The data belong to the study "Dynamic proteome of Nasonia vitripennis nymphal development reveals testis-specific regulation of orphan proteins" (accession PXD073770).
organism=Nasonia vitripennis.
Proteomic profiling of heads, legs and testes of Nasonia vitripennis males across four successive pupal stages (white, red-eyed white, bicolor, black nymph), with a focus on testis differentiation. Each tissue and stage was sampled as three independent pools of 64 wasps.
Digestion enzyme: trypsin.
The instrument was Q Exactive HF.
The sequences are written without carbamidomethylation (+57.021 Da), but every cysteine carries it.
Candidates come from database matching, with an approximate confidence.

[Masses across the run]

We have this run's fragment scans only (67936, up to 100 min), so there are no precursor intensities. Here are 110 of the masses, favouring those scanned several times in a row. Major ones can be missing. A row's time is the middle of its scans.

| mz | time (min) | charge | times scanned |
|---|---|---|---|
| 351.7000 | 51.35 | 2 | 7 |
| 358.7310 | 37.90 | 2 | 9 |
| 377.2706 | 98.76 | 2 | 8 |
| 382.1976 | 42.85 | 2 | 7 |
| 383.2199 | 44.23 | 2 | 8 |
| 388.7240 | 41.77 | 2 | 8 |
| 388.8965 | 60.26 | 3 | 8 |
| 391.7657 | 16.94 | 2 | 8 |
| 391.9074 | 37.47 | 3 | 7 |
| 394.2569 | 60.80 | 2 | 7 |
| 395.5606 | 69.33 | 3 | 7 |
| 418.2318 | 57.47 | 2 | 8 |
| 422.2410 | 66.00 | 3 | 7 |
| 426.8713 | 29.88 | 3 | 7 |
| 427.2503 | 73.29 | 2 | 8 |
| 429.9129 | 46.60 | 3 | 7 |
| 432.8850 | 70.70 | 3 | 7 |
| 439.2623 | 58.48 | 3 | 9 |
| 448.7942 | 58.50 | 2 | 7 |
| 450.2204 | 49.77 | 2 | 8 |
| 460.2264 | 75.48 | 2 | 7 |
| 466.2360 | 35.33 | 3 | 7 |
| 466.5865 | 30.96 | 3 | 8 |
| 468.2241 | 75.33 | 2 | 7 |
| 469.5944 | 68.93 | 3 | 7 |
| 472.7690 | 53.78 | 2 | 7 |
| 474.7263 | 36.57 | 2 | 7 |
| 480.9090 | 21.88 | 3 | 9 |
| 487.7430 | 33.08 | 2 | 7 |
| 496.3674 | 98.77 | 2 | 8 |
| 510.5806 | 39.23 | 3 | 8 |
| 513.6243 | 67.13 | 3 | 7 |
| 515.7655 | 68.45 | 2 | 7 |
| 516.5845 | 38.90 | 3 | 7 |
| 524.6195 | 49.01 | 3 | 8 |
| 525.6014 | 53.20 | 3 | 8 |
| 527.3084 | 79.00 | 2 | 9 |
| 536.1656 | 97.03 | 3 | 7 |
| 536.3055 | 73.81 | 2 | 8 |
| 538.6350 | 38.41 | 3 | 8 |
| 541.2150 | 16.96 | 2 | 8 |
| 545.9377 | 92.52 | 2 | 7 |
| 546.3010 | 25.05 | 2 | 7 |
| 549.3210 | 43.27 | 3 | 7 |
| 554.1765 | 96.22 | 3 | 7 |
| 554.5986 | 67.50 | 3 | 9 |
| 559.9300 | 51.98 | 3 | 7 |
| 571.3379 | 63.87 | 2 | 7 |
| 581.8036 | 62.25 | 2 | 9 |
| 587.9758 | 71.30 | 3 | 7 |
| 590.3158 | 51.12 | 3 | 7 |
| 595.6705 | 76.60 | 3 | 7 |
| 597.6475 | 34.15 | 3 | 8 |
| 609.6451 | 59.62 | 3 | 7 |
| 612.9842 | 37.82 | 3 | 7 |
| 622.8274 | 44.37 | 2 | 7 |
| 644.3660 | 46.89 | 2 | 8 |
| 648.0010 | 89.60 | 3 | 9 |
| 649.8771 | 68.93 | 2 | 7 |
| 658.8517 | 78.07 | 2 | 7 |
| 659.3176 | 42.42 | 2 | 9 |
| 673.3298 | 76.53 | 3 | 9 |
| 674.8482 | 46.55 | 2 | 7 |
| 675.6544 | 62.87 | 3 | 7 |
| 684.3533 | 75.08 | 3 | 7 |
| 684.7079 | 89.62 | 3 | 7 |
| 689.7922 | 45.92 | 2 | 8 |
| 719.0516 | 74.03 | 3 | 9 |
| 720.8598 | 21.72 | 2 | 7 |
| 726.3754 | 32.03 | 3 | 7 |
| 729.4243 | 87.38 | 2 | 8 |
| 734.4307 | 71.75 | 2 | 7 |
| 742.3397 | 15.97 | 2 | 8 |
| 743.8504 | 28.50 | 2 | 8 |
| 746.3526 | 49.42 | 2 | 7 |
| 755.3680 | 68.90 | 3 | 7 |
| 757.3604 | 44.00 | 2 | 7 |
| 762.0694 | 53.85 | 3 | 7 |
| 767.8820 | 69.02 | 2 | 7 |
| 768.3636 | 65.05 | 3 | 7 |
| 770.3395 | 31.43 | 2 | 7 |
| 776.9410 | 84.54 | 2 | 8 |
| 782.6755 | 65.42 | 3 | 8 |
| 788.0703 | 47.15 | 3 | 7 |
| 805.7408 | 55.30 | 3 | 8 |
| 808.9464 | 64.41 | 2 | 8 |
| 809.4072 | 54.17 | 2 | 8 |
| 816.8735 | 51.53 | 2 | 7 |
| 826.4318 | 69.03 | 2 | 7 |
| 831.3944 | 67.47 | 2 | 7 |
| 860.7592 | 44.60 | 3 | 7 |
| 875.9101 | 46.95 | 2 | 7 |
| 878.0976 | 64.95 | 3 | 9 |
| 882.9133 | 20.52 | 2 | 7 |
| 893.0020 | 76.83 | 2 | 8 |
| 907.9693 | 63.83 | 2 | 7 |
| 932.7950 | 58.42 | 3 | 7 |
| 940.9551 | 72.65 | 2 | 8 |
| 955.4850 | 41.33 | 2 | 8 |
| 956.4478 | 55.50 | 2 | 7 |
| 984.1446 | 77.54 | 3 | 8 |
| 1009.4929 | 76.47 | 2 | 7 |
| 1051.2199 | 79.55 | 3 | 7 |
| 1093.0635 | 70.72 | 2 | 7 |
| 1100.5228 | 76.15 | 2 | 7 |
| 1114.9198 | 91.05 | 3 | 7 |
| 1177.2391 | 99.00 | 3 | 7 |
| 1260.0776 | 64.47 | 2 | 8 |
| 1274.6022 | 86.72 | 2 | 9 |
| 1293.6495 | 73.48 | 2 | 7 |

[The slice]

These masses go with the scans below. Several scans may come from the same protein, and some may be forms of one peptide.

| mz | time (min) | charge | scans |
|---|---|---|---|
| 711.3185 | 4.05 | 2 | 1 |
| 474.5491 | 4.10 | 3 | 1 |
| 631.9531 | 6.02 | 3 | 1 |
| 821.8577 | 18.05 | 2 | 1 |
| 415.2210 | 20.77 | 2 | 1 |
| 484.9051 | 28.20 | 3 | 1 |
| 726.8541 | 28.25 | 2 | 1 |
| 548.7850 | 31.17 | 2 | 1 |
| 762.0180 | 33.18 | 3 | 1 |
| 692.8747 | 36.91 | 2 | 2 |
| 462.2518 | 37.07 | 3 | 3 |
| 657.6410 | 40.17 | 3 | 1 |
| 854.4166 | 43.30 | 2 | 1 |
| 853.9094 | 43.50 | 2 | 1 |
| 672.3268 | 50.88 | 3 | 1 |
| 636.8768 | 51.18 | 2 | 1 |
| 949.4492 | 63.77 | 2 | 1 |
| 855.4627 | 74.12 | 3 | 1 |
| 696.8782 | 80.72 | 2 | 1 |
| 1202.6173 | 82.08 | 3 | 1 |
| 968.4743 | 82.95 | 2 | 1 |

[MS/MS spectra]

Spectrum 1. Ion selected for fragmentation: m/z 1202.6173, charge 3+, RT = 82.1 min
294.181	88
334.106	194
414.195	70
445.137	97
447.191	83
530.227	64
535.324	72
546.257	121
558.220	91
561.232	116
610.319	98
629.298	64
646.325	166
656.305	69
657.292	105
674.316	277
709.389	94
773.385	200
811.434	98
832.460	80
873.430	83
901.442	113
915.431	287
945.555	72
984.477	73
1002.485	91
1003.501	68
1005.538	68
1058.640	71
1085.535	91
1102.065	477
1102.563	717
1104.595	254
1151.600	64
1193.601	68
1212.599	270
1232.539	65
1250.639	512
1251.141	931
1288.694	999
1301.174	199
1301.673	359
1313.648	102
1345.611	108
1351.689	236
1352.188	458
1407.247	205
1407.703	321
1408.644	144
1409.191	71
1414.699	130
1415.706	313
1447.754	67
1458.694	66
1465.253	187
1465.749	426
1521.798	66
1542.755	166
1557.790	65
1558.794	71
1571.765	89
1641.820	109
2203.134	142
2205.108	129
Candidate sequences: unknown

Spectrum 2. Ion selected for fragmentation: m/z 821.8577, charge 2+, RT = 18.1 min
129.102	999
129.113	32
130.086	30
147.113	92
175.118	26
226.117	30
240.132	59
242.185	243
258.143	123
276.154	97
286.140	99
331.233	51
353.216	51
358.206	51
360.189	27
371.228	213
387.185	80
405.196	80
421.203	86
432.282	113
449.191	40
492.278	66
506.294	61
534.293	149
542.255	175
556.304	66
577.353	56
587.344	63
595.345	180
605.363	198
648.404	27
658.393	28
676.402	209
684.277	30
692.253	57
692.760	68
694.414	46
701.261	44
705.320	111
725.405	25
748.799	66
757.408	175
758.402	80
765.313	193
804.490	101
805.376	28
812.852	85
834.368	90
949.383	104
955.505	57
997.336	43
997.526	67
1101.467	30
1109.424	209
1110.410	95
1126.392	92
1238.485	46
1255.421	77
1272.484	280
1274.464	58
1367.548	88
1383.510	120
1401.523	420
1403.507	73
Candidate sequences: {"LKEYCDEYHEEK": "secure, 99%"}
Source protein: Obscurin (A0A7M7QAM3)
Peak labels: 129.10 y1-H2O | 130.09 y1-NH3 | 147.11 y1 | 242.19 b2 | 258.14 y2-H2O | 276.15 y2 | 353.22 b3-H2O | 371.23 b3 | 387.19 y3-H2O | 405.20 y3 | 506.29 a4 | 534.29 b4 | 542.26 y4 | 684.28 b10^2 | 692.25 y10-H2O^2 | 692.76 y10-NH3^2 | 701.26 y10^2 | 705.32 y5 | 748.80 b11^2 | 765.31 y11^2 | 812.85 prec-H2O^2 | 834.37 y6 | 949.38 y7 | 1101.47 b8 | 1109.42 y8 | 1272.48 y9 | 1367.55 b10 | 1383.51 y10-H2O | 1401.52 y10

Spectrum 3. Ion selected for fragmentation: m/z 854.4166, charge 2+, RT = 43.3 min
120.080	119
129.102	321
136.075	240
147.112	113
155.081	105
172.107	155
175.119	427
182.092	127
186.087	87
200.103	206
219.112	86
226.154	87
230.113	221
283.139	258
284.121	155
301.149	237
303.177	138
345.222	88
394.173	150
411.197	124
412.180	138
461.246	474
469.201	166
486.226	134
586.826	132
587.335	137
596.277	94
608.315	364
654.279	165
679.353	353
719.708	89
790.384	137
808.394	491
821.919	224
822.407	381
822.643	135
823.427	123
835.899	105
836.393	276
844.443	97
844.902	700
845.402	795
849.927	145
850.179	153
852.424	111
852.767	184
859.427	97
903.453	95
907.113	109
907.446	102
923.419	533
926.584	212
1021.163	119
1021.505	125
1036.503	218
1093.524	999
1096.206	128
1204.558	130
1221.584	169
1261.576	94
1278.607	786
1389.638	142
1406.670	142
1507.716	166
Candidate sequences: {"QATQGQGLDEAFGTQR isolated at M+1": "secure, 99%"}
Source protein: Obscurin (A0A7M7QAM3)
Peak labels: 120.08 imm(F) | 172.11 a2 | 175.12 y1 | 182.09 b2-H2O | 186.09 int. QG | 200.10 b2 | 219.11 int. AF | 230.11 int. TQ | 283.14 b3-H2O | 284.12 b3-NH3 | 301.15 b3 | 303.18 y2 | 411.20 b4-H2O | 412.18 b4-NH3 | 461.25 y4 | 469.20 b5-NH3 | 486.23 b5 | 596.28 b6-H2O | 608.32 y5 | 654.28 b7-NH3 | 679.35 y6 | 790.38 y7-H2O | 808.39 y7 | 844.90 prec-H2O^2 | 845.40 prec-NH3^2 | 923.42 y8 | 1036.50 y9 | 1093.52 y10 | 1204.56 y11-NH3 | 1221.58 y11 | 1261.58 y12-NH3 | 1278.61 y12 | 1389.64 y13-NH3 | 1406.67 y13 | 1507.72 y14

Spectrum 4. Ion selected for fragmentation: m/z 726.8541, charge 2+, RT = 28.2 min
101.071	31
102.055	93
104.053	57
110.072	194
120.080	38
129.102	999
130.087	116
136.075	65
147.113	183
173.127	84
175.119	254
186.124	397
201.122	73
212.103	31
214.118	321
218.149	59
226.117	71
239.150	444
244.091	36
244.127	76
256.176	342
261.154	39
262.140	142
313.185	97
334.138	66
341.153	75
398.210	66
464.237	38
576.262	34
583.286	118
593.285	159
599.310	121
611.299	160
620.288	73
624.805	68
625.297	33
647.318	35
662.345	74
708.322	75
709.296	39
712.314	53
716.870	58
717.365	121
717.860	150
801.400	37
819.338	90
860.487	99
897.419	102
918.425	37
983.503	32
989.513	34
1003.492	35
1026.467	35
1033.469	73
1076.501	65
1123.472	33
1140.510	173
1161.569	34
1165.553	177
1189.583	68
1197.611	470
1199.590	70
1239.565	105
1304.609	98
Candidate sequences: {"NVVNEAQNWHNK": "secure, 99%"}
Source protein: Beta-glucuronidase (A0A7M7PZT7)
Peak labels: 101.07 imm(Q) | 102.06 imm(E) | 110.07 imm(H) | 129.10 y1-H2O | 130.09 y1-NH3 | 147.11 y1 | 186.12 a2 | 214.12 b2 | 244.13 y2-NH3 | 261.15 y2 | 313.19 b3 | 398.21 y3 | 611.30 y10-H2O^2 | 620.29 y10^2 | 717.86 prec-H2O^2 | 897.42 y7 | 1026.47 y8 | 1123.47 y9-NH3 | 1140.51 y9 | 1239.57 y10

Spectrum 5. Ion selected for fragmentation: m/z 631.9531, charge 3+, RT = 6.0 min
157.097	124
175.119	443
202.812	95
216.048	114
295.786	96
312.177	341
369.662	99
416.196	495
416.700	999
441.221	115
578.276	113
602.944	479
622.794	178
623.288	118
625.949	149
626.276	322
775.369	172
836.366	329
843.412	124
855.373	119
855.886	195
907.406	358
Candidate sequences: {"SPCKRPTAEECHEHR": "secure, 99%"}
Source protein: Obscurin (A0A7M7QAM3)
Peak labels: 157.10 a2 | 175.12 y1 | 312.18 y2 | 369.66 y5^2 | 441.22 y3 | 578.28 y4 | 602.94 y14^3 | 625.95 prec-H2O^3 | 626.28 prec-NH3^3 | 775.37 y12^2 | 855.37 y13^2

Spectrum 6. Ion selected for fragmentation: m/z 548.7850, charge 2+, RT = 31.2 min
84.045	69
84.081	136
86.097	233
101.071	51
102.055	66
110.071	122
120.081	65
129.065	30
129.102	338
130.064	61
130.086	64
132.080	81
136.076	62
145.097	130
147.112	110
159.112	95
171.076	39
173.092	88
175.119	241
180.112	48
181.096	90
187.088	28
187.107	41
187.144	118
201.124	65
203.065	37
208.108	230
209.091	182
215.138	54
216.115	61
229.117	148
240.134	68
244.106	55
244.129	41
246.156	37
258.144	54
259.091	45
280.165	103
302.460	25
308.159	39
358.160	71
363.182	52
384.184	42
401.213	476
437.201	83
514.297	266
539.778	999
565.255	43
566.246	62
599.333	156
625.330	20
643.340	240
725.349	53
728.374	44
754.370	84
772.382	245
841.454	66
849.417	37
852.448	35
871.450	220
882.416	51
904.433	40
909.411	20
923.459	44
Candidate sequences: {"QPVEELPER": "secure, 99%"}
Source protein: Reticulon-like protein (A0A7M7QD60)
Peak labels: 84.05 imm(E-H2O) | 86.10 imm(L/I) | 101.07 a1 | 102.06 imm(E) | 175.12 y1 | 201.12 int. VE-CO | 208.11 b2-H2O | 209.09 b2-NH3 | 229.12 int. VE | 259.09 int. EE | 308.16 b3-NH3 | 358.16 int. VEE | 384.18 y3-NH3 | 401.21 y3 | 437.20 b4-NH3 | 514.30 y4 | 539.78 prec-H2O^2 | 565.26 b5-H2O | 566.25 b5-NH3 | 625.33 y5-H2O | 643.34 y5 | 754.37 y6-H2O | 772.38 y6 | 871.45 y7 | 904.43 b8-H2O

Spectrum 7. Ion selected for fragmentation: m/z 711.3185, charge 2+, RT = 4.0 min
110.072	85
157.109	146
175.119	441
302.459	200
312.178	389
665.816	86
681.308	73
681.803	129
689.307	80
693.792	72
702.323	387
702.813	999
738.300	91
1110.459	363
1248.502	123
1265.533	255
Candidate sequences: {"RPTAEECHEHR": "probable, 90%"}
Source protein: Obscurin (A0A7M7QAM3)
Peak labels: 110.07 imm(H) | 157.11 y1-H2O | 175.12 y1 | 312.18 y2 | 702.81 prec-NH3^2 | 1110.46 b9 | 1248.50 y10-NH3 | 1265.53 y10

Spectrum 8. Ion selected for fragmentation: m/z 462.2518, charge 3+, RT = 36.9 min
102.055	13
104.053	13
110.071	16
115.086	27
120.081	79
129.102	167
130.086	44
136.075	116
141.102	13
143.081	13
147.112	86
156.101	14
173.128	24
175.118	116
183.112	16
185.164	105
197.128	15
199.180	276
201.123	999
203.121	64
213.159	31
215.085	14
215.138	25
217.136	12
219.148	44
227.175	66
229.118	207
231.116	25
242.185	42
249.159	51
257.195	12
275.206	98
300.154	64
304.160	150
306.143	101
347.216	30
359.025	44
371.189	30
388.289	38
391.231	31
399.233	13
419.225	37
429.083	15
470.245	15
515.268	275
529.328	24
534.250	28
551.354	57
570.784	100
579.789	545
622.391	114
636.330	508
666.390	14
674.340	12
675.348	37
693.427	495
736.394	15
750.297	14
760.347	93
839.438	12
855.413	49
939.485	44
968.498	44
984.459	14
Candidate sequences: {"ILELRPETEER": "secure, 99%"}
Source protein: Obscurin (A0A7M7QAM3)
Peak labels: 102.06 imm(E) | 175.12 y1 | 199.18 a2 | 227.18 b2 | 304.16 y2 | 399.23 int. ELR | 515.27 y8^2 | 534.25 y4 | 570.78 y9-H2O^2 | 579.79 y9^2 | 636.33 y10^2 | 760.35 y6

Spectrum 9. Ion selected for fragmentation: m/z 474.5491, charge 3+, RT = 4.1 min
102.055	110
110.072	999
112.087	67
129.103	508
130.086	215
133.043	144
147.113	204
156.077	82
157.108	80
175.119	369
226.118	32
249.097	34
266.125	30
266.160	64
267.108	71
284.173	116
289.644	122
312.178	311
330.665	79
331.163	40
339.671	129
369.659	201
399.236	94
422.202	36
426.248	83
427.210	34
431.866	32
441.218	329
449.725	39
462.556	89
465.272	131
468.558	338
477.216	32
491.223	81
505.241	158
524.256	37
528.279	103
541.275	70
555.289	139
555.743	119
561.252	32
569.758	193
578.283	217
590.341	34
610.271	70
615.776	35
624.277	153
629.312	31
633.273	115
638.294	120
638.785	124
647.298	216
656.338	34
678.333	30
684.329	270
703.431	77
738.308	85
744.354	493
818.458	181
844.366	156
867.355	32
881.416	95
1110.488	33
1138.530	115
Relative to scan 5, this peptide measures about 472.21 Da lighter. Recurring here: that scan's y1, y2, y3, y4 and y5^2.
Candidate sequences: {"RPTAEECHEHR": "secure, 99%"}
Source protein: Obscurin (A0A7M7QAM3)
Peak labels: 102.06 imm(E) | 110.07 imm(H) | 112.09 imm(R-NH3) | 133.04 imm(C(cam)) | 157.11 y1-H2O | 175.12 y1 | 249.10 int. HE-H2O | 267.11 int. HE | 289.64 y4^2 | 312.18 y2 | 369.66 y5^2 | 426.25 b4 | 441.22 y3 | 491.22 b8^2 | 555.29 b5 | 555.74 b9^2 | 561.25 y4-NH3 | 578.28 y4 | 624.28 b10^2 | 633.27 y10^2 | 656.34 a6 | 684.33 b6 | 738.31 y5 | 844.37 b7 | 867.36 y6
Probable co-eluting peptide: RIEETDHQEHK/3 at m/z 474.56, with 147.11 y1 | 284.17 y2 | 399.24 b3 | 528.28 b4 | 541.28 y4 | 678.33 y5 | 744.35 b6 | 881.42 b7

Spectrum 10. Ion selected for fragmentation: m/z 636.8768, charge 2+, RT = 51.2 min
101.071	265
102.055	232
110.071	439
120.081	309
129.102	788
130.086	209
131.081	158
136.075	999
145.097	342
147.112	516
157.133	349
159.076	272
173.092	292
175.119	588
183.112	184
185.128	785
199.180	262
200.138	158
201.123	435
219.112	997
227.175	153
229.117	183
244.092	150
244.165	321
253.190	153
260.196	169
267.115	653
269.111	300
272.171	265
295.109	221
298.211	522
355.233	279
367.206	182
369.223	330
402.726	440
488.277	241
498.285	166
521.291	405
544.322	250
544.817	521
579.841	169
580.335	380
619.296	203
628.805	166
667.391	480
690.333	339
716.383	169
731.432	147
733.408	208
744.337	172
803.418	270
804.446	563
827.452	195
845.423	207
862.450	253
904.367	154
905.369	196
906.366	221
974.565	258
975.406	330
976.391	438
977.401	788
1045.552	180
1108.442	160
Candidate sequences: {"IALLEAAYRPR": "secure, 99%"}
Source protein: Obscurin (A0A7M7QAM3)
Peak labels: 102.06 imm(E) | 136.08 imm(Y) | 157.13 a2 | 175.12 y1 | 185.13 b2 | 272.17 y2 | 298.21 b3 | 367.21 y6^2 | 488.28 y8^2 | 544.82 y9^2 | 580.34 y10^2 | 716.38 y6-NH3 | 733.41 y6 | 845.42 y7-NH3 | 862.45 y7
Probable co-eluting peptide: IALGIHGLQPPR/2 at m/z 636.38, with 355.23 b4 | 369.22 y3 | 667.39 y6 | 804.45 y7

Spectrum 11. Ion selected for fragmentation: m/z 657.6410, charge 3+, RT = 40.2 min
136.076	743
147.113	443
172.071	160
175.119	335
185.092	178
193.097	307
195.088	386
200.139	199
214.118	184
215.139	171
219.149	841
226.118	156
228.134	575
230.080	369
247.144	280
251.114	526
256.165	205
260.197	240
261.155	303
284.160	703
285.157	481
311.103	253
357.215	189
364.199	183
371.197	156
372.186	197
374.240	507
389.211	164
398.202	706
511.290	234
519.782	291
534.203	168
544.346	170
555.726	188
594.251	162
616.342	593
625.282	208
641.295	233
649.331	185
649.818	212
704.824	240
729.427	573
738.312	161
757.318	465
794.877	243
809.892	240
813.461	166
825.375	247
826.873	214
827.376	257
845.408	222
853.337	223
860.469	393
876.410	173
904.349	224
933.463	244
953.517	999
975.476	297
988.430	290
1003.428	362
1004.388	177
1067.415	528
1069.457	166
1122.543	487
Candidate sequences: unassigned

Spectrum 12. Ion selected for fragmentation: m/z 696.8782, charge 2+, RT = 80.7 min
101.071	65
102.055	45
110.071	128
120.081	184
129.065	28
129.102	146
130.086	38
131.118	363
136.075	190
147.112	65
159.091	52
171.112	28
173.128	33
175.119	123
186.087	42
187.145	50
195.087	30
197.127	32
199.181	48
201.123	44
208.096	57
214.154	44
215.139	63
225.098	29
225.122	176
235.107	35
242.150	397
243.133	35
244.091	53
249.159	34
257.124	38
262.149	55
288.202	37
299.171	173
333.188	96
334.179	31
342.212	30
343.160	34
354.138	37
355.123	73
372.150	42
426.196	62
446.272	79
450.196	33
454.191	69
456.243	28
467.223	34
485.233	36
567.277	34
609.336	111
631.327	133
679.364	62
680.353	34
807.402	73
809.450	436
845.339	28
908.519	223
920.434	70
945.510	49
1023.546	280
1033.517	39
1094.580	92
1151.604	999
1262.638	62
Candidate sequences: {"LQGADVLSYLASR": "secure, 99%"}
Source protein: Obscurin (A0A7M7QAM3)
Peak labels: 101.07 imm(Q) | 129.07 int. GA | 136.08 imm(Y) | 173.13 int. LS-CO | 175.12 y1 | 186.09 int. QG | 201.12 int. LS | 214.15 a2 | 225.12 b2-NH3 | 242.15 b2 | 244.09 int. GAD | 257.12 int. QGA | 262.15 y2 | 299.17 b3 | 333.19 y3 | 343.16 int. GADV | 372.15 int. QGAD | 446.27 y4 | 467.22 b5-H2O | 485.23 b5 | 567.28 b6-NH3 | 609.34 y5 | 631.33 y12-H2O^2 | 809.45 y7 | 908.52 y8 | 1023.55 y9 | 1094.58 y10 | 1151.60 y11 | 1262.64 y12-NH3

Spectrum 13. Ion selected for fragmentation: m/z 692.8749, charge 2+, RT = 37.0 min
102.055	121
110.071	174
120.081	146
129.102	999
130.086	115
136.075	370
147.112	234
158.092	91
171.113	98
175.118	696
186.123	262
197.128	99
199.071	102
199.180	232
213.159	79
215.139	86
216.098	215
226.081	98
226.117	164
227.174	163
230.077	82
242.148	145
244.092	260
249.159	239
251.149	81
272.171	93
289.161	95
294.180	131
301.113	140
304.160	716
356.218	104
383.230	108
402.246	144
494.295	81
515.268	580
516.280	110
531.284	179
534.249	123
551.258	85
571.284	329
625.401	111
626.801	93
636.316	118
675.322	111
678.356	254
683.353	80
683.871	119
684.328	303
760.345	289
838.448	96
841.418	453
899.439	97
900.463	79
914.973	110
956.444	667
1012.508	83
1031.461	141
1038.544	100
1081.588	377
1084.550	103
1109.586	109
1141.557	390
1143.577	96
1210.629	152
The same neutral mass as scan 8, at another charge and at about the same time. Shared peaks include that scan's b2, y1, y2, y4, y6 and y8^2.
Candidate sequences: {"ILELRPETEER": "secure, 99%"}
Source protein: Obscurin (A0A7M7QAM3)
Peak labels: 102.06 imm(E) | 158.09 y1-NH3 | 175.12 y1 | 199.18 a2 | 227.17 b2 | 304.16 y2 | 356.22 b3 | 515.27 y8^2 | 534.25 y4 | 625.40 b5 | 683.87 prec-H2O^2 | 760.35 y6 | 1012.51 y8-NH3 | 1081.59 b9 | 1210.63 b10
Probable co-eluting peptide: NEGKDYFEINR/2 at m/z 692.83, with 244.09 b2 | 289.16 y2 | 301.11 b3 | 402.25 y3 | 531.28 y4 | 678.36 y5 | 841.42 y6 | 956.44 y7 | 1141.56 y9

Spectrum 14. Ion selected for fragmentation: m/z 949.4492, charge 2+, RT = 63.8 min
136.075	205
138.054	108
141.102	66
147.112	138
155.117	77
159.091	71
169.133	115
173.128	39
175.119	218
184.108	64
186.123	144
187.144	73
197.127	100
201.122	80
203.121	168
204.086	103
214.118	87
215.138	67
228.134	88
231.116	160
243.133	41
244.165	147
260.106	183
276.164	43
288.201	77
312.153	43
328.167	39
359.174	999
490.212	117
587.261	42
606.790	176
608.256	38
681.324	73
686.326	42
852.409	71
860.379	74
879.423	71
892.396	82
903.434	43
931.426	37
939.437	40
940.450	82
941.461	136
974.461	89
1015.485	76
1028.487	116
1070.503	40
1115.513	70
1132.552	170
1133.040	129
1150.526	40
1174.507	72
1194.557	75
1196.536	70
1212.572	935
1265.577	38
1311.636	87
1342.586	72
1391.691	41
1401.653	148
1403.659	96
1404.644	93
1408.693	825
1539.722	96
Candidate sequences: {"VMQMPVPSSYNDITTSK": "probable, 90%"}
Source protein: Beta-glucuronidase (A0A7M7PZT7)
Peak labels: 136.08 imm(Y) | 147.11 y1 | 169.13 int. PV-CO | 187.14 int. IT-CO | 197.13 int. PV | 203.12 a2 | 215.14 int. IT | 231.12 b2 | 260.11 int. MQ | 328.17 int. MPV | 359.17 b3 | 490.21 b4 | 587.26 b5 | 606.79 y11^2 | 686.33 b6 | 852.41 b8-H2O | 939.44 b9-H2O | 940.45 prec-H2O^2 | 941.46 y8 | 1028.49 y9 | 1115.51 y10 | 1194.56 y11-H2O | 1212.57 y11 | 1311.64 y12 | 1408.69 y13 | 1539.72 y14

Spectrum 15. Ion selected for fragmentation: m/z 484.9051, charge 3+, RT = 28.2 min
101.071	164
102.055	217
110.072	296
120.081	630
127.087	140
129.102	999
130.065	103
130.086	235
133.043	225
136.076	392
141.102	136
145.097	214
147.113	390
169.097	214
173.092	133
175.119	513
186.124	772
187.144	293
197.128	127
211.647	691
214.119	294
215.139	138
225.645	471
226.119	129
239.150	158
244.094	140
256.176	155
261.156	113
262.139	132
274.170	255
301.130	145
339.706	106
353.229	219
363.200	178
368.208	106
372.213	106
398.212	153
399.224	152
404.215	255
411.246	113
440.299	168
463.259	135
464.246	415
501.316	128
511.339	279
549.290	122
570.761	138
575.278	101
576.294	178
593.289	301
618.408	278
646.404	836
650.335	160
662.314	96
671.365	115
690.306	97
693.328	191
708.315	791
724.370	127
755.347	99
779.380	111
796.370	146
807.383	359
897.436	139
The same neutral mass as scan 4, at another charge and at about the same time. Shared peaks include that scan's b2, y1, y2, y3 and y7.
Candidate sequences: {"NVVNEAQNWHNK": "secure, 99%"}
Source protein: Beta-glucuronidase (A0A7M7PZT7)
Peak labels: 101.07 imm(Q) | 102.06 imm(E) | 110.07 imm(H) | 129.10 y1-H2O | 130.09 y1-NH3 | 147.11 y1 | 186.12 a2 | 214.12 b2 | 261.16 y2 | 398.21 y3 | 570.76 y9^2 | 897.44 y7
Probable co-eluting peptide: VRPPPVVDETSTR/3 at m/z 484.93, with 175.12 y1 | 256.18 b2 | 353.23 b3 | 363.20 y3 | 464.25 y4 | 593.29 y5 | 646.40 b6 | 708.32 y6 | 807.38 y7

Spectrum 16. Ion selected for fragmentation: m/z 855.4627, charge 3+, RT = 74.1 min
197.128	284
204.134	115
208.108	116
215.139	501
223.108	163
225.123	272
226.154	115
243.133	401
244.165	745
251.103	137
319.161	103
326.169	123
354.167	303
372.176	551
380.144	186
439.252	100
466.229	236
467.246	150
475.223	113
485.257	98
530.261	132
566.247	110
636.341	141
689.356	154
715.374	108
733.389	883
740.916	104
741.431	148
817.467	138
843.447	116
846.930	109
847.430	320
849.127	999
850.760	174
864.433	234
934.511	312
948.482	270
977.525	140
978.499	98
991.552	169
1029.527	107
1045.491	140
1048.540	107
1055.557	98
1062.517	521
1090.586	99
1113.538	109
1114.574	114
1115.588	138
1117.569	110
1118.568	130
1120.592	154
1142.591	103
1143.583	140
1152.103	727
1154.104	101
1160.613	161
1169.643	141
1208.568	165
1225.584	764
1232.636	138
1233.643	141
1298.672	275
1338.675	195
Candidate sequences: {"QPVEELPERGPVAALIYWRDPK isolated at M+1": "probable, 90%"}
Source protein: Reticulon-like protein (A0A7M7QD60)
Peak labels: 208.11 b2-H2O | 226.15 y2-H2O | 244.17 y2 | 326.17 int. PVE | 354.17 int. EEL-H2O | 372.18 int. EEL | 566.25 b5-NH3 | 636.34 int. PERGPV | 849.13 prec-H2O^3 | 864.43 y6 | 934.51 y16^2 | 977.53 y7 | 1055.56 y18^2 | 1090.59 y8 | 1117.57 b10-H2O | 1118.57 b10-NH3 | 1152.10 b20-NH3^2 | 1160.61 b20^2 | 1169.64 y20^2 | 1232.64 b11 | 1233.64 b11+i

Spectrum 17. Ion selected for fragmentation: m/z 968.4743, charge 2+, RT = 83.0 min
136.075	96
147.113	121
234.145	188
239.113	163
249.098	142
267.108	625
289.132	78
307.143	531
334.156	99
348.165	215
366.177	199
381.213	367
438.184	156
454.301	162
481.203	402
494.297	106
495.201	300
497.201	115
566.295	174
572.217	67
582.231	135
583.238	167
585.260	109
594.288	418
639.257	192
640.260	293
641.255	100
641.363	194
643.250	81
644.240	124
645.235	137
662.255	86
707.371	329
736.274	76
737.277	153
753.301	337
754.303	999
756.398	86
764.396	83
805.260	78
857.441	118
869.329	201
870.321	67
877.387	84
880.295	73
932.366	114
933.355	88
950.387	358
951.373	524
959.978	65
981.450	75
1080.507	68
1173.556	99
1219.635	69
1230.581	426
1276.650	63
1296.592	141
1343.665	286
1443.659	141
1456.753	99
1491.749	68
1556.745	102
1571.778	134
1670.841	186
Candidate sequences: no peptide assigned

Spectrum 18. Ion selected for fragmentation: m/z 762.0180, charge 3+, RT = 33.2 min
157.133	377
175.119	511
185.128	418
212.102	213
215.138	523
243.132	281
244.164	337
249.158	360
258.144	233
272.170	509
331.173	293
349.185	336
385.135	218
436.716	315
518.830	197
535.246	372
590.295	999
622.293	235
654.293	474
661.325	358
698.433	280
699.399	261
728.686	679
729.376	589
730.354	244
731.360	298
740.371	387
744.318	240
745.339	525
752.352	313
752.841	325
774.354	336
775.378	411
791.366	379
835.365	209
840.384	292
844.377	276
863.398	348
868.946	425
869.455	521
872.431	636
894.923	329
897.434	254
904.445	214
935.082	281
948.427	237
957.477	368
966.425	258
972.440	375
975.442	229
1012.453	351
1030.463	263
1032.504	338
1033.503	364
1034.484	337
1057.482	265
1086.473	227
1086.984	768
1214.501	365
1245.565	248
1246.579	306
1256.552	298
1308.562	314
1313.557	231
Candidate sequences: none found

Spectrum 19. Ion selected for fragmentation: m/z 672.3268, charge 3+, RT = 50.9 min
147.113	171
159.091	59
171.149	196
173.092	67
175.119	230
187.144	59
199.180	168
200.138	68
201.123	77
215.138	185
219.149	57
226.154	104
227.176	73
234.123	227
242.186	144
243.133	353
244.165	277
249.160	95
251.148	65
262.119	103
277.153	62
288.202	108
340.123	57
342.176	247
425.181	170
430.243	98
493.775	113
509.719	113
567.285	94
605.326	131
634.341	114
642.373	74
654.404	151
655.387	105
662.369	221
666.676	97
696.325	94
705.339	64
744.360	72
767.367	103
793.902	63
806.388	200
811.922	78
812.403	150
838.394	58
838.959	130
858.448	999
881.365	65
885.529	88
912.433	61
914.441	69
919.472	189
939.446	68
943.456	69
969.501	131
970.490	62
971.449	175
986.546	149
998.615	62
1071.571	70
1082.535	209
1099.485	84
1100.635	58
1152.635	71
Candidate sequences: no reliable match

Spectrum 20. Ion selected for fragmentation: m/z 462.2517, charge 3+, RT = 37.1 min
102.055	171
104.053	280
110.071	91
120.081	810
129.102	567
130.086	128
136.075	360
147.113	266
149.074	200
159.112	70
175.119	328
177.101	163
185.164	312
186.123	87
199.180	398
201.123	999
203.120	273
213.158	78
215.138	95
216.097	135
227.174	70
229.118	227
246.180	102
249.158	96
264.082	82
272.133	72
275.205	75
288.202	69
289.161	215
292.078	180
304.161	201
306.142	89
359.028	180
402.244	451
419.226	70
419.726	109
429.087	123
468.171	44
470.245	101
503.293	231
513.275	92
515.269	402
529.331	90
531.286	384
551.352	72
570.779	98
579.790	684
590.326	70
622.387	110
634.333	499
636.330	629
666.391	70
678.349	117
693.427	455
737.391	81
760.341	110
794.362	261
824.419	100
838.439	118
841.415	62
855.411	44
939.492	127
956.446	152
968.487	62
The same precursor as scan 8 and at about the same time. Shared peaks include that scan's b2, y1, y2, y6, y8^2, y9^2 and y10^2.
Candidate sequences: {"ILELRPETEER": "secure, 99%"}
Source protein: Obscurin (A0A7M7QAM3)
Peak labels: 102.06 imm(E) | 175.12 y1 | 199.18 a2 | 227.17 b2 | 304.16 y2 | 515.27 y8^2 | 570.78 y9-H2O^2 | 579.79 y9^2 | 636.33 y10^2 | 760.34 y6
Probable co-eluting peptide: VIMVTGDHPITAK/3 at m/z 461.25, with 147.11 y1 | 213.16 b2 | 529.33 y5 | 666.39 y6 | 838.44 y8 | 939.49 y9

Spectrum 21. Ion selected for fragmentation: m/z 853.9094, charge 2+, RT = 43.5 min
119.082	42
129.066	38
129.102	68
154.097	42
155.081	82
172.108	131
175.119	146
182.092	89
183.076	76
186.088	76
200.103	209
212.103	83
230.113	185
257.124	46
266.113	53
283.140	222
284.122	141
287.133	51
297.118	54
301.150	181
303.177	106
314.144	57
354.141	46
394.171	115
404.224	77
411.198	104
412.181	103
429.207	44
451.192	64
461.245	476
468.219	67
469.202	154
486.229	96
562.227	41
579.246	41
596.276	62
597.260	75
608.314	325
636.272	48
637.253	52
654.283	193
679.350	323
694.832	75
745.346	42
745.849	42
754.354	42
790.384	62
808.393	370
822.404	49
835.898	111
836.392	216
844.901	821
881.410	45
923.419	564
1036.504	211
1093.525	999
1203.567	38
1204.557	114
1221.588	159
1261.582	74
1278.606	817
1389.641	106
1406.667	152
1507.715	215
Candidate sequences: {"QATQGQGLDEAFGTQR": "secure, 99%"}
Source protein: Obscurin (A0A7M7QAM3)
Peak labels: 172.11 a2 | 175.12 y1 | 182.09 b2-H2O | 183.08 b2-NH3 | 186.09 int. QG | 200.10 b2 | 212.10 int. TQ-H2O | 230.11 int. TQ | 283.14 b3-H2O | 284.12 b3-NH3 | 287.13 int. TQG | 301.15 b3 | 303.18 y2 | 314.14 int. QGQ | 404.22 y3 | 411.20 b4-H2O | 412.18 b4-NH3 | 429.21 b4 | 461.25 y4 | 468.22 b5-H2O | 469.20 b5-NH3 | 486.23 b5 | 596.28 b6-H2O | 597.26 b6-NH3 | 608.31 y5 | 654.28 b7-NH3 | 679.35 y6 | 694.83 y13-H2O^2 | 745.35 y14-H2O^2 | 745.85 y14-NH3^2 | 754.35 y14^2 | 790.38 y7-H2O | 808.39 y7 | 844.90 prec-H2O^2 | 881.41 b9-H2O | 923.42 y8 | 1036.50 y9 | 1093.53 y10 | 1203.57 y11-H2O | 1204.56 y11-NH3 | 1221.59 y11 | 1261.58 y12-NH3 | 1278.61 y12 | 1389.64 y13-NH3 | 1406.67 y13 | 1507.72 y14

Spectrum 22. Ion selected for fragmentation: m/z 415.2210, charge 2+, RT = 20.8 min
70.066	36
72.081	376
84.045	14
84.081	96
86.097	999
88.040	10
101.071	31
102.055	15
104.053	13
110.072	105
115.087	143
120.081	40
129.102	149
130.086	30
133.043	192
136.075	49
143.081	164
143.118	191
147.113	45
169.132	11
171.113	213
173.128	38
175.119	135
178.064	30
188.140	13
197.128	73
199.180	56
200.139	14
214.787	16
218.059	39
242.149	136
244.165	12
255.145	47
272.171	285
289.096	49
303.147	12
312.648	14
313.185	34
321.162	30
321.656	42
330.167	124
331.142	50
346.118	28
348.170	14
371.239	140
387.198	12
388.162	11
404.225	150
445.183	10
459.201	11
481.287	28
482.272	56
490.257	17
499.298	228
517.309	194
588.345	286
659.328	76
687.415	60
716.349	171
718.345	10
Candidate sequences: {"LGCQVPR": "secure, 99%"}
Source protein: Obscurin (A0A7M7QAM3)
Peak labels: 70.07 imm(P) | 72.08 imm(V) | 84.05 imm(Q-NH3) | 86.10 imm(L/I) | 101.07 imm(Q) | 133.04 imm(C(cam)) | 143.12 a2 | 169.13 int. VP-CO | 171.11 b2 | 175.12 y1 | 197.13 int. VP | 218.06 int. GC | 255.15 y2-NH3 | 272.17 y2 | 289.10 int. CQ | 303.15 a3 | 321.66 y5-NH3^2 | 330.17 y5^2 | 331.14 b3 | 346.12 int. GCQ | 371.24 y3 | 388.16 int. CQV | 445.18 int. GCQV | 459.20 b4 | 481.29 y4-H2O | 482.27 y4-NH3 | 499.30 y4 | 659.33 y5 | 716.35 y6
Probable co-eluting peptide: AAVAITQR/2 at m/z 415.25, with 143.08 b2 | 242.15 b3 | 313.19 b4 | 404.23 y3 | 517.31 y4 | 588.35 y5 | 687.42 y6

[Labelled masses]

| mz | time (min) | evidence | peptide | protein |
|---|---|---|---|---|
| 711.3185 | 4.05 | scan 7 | RPTAEECHEHR | Obscurin (A0A7M7QAM3) |
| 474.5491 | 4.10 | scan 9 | RPTAEECHEHR | Obscurin (A0A7M7QAM3) |
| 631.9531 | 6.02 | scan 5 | SPCKRPTAEECHEHR | Obscurin (A0A7M7QAM3) |
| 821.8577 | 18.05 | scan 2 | LKEYCDEYHEEK | Obscurin (A0A7M7QAM3) |
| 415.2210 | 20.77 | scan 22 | LGCQVPR | Obscurin (A0A7M7QAM3) |
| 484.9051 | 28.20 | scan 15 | NVVNEAQNWHNK | Beta-glucuronidase (A0A7M7PZT7) |
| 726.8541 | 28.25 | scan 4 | NVVNEAQNWHNK | Beta-glucuronidase (A0A7M7PZT7) |
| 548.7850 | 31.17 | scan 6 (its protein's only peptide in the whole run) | QPVEELPER | Reticulon-like protein (A0A7M7QD60) (rests on one peptide) |
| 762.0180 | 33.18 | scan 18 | not assigned | - |
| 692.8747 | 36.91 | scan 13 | ILELRPETEER | Obscurin (A0A7M7QAM3) |
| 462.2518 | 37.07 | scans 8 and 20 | ILELRPETEER | Obscurin (A0A7M7QAM3) |
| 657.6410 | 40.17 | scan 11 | not assigned | - |
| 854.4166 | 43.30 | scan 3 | QATQGQGLDEAFGTQR isolated at M+1 | Obscurin (A0A7M7QAM3) |
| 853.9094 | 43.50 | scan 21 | QATQGQGLDEAFGTQR | Obscurin (A0A7M7QAM3) |
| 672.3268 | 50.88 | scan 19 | not assigned | - |
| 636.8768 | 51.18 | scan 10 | IALLEAAYRPR | Obscurin (A0A7M7QAM3) |
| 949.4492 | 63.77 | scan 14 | VMQMPVPSSYNDITTSK | Beta-glucuronidase (A0A7M7PZT7) |
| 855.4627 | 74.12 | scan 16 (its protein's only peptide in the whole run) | QPVEELPERGPVAALIYWRDPK isolated at M+1 | Reticulon-like protein (A0A7M7QD60) (rests on one peptide) |
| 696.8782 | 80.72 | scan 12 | LQGADVLSYLASR | Obscurin (A0A7M7QAM3) |
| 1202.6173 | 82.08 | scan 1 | not assigned | - |
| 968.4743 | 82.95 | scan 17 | not assigned | - |

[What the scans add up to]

- Scans 2, 3, 5, 7, 8, 9, 10, 12, 13, 20, 21 and 22: 8 peptides of Obscurin (A0A7M7QAM3). These scans cover residues 5507-5517, 5533-5543, 5555-5567, 5628-5634, 5715-5729, 5751-5762 and 5765-5780 of its 5796 residues.
- Scans 4, 14 and 15: 2 peptides of Beta-glucuronidase (A0A7M7PZT7). These scans cover residues 125-141 and 562-573 of its 695 residues.
- Scans 6 and 16: 2 peptides of Reticulon-like protein (A0A7M7QD60). These scans cover residues 9-30 of its 211 residues.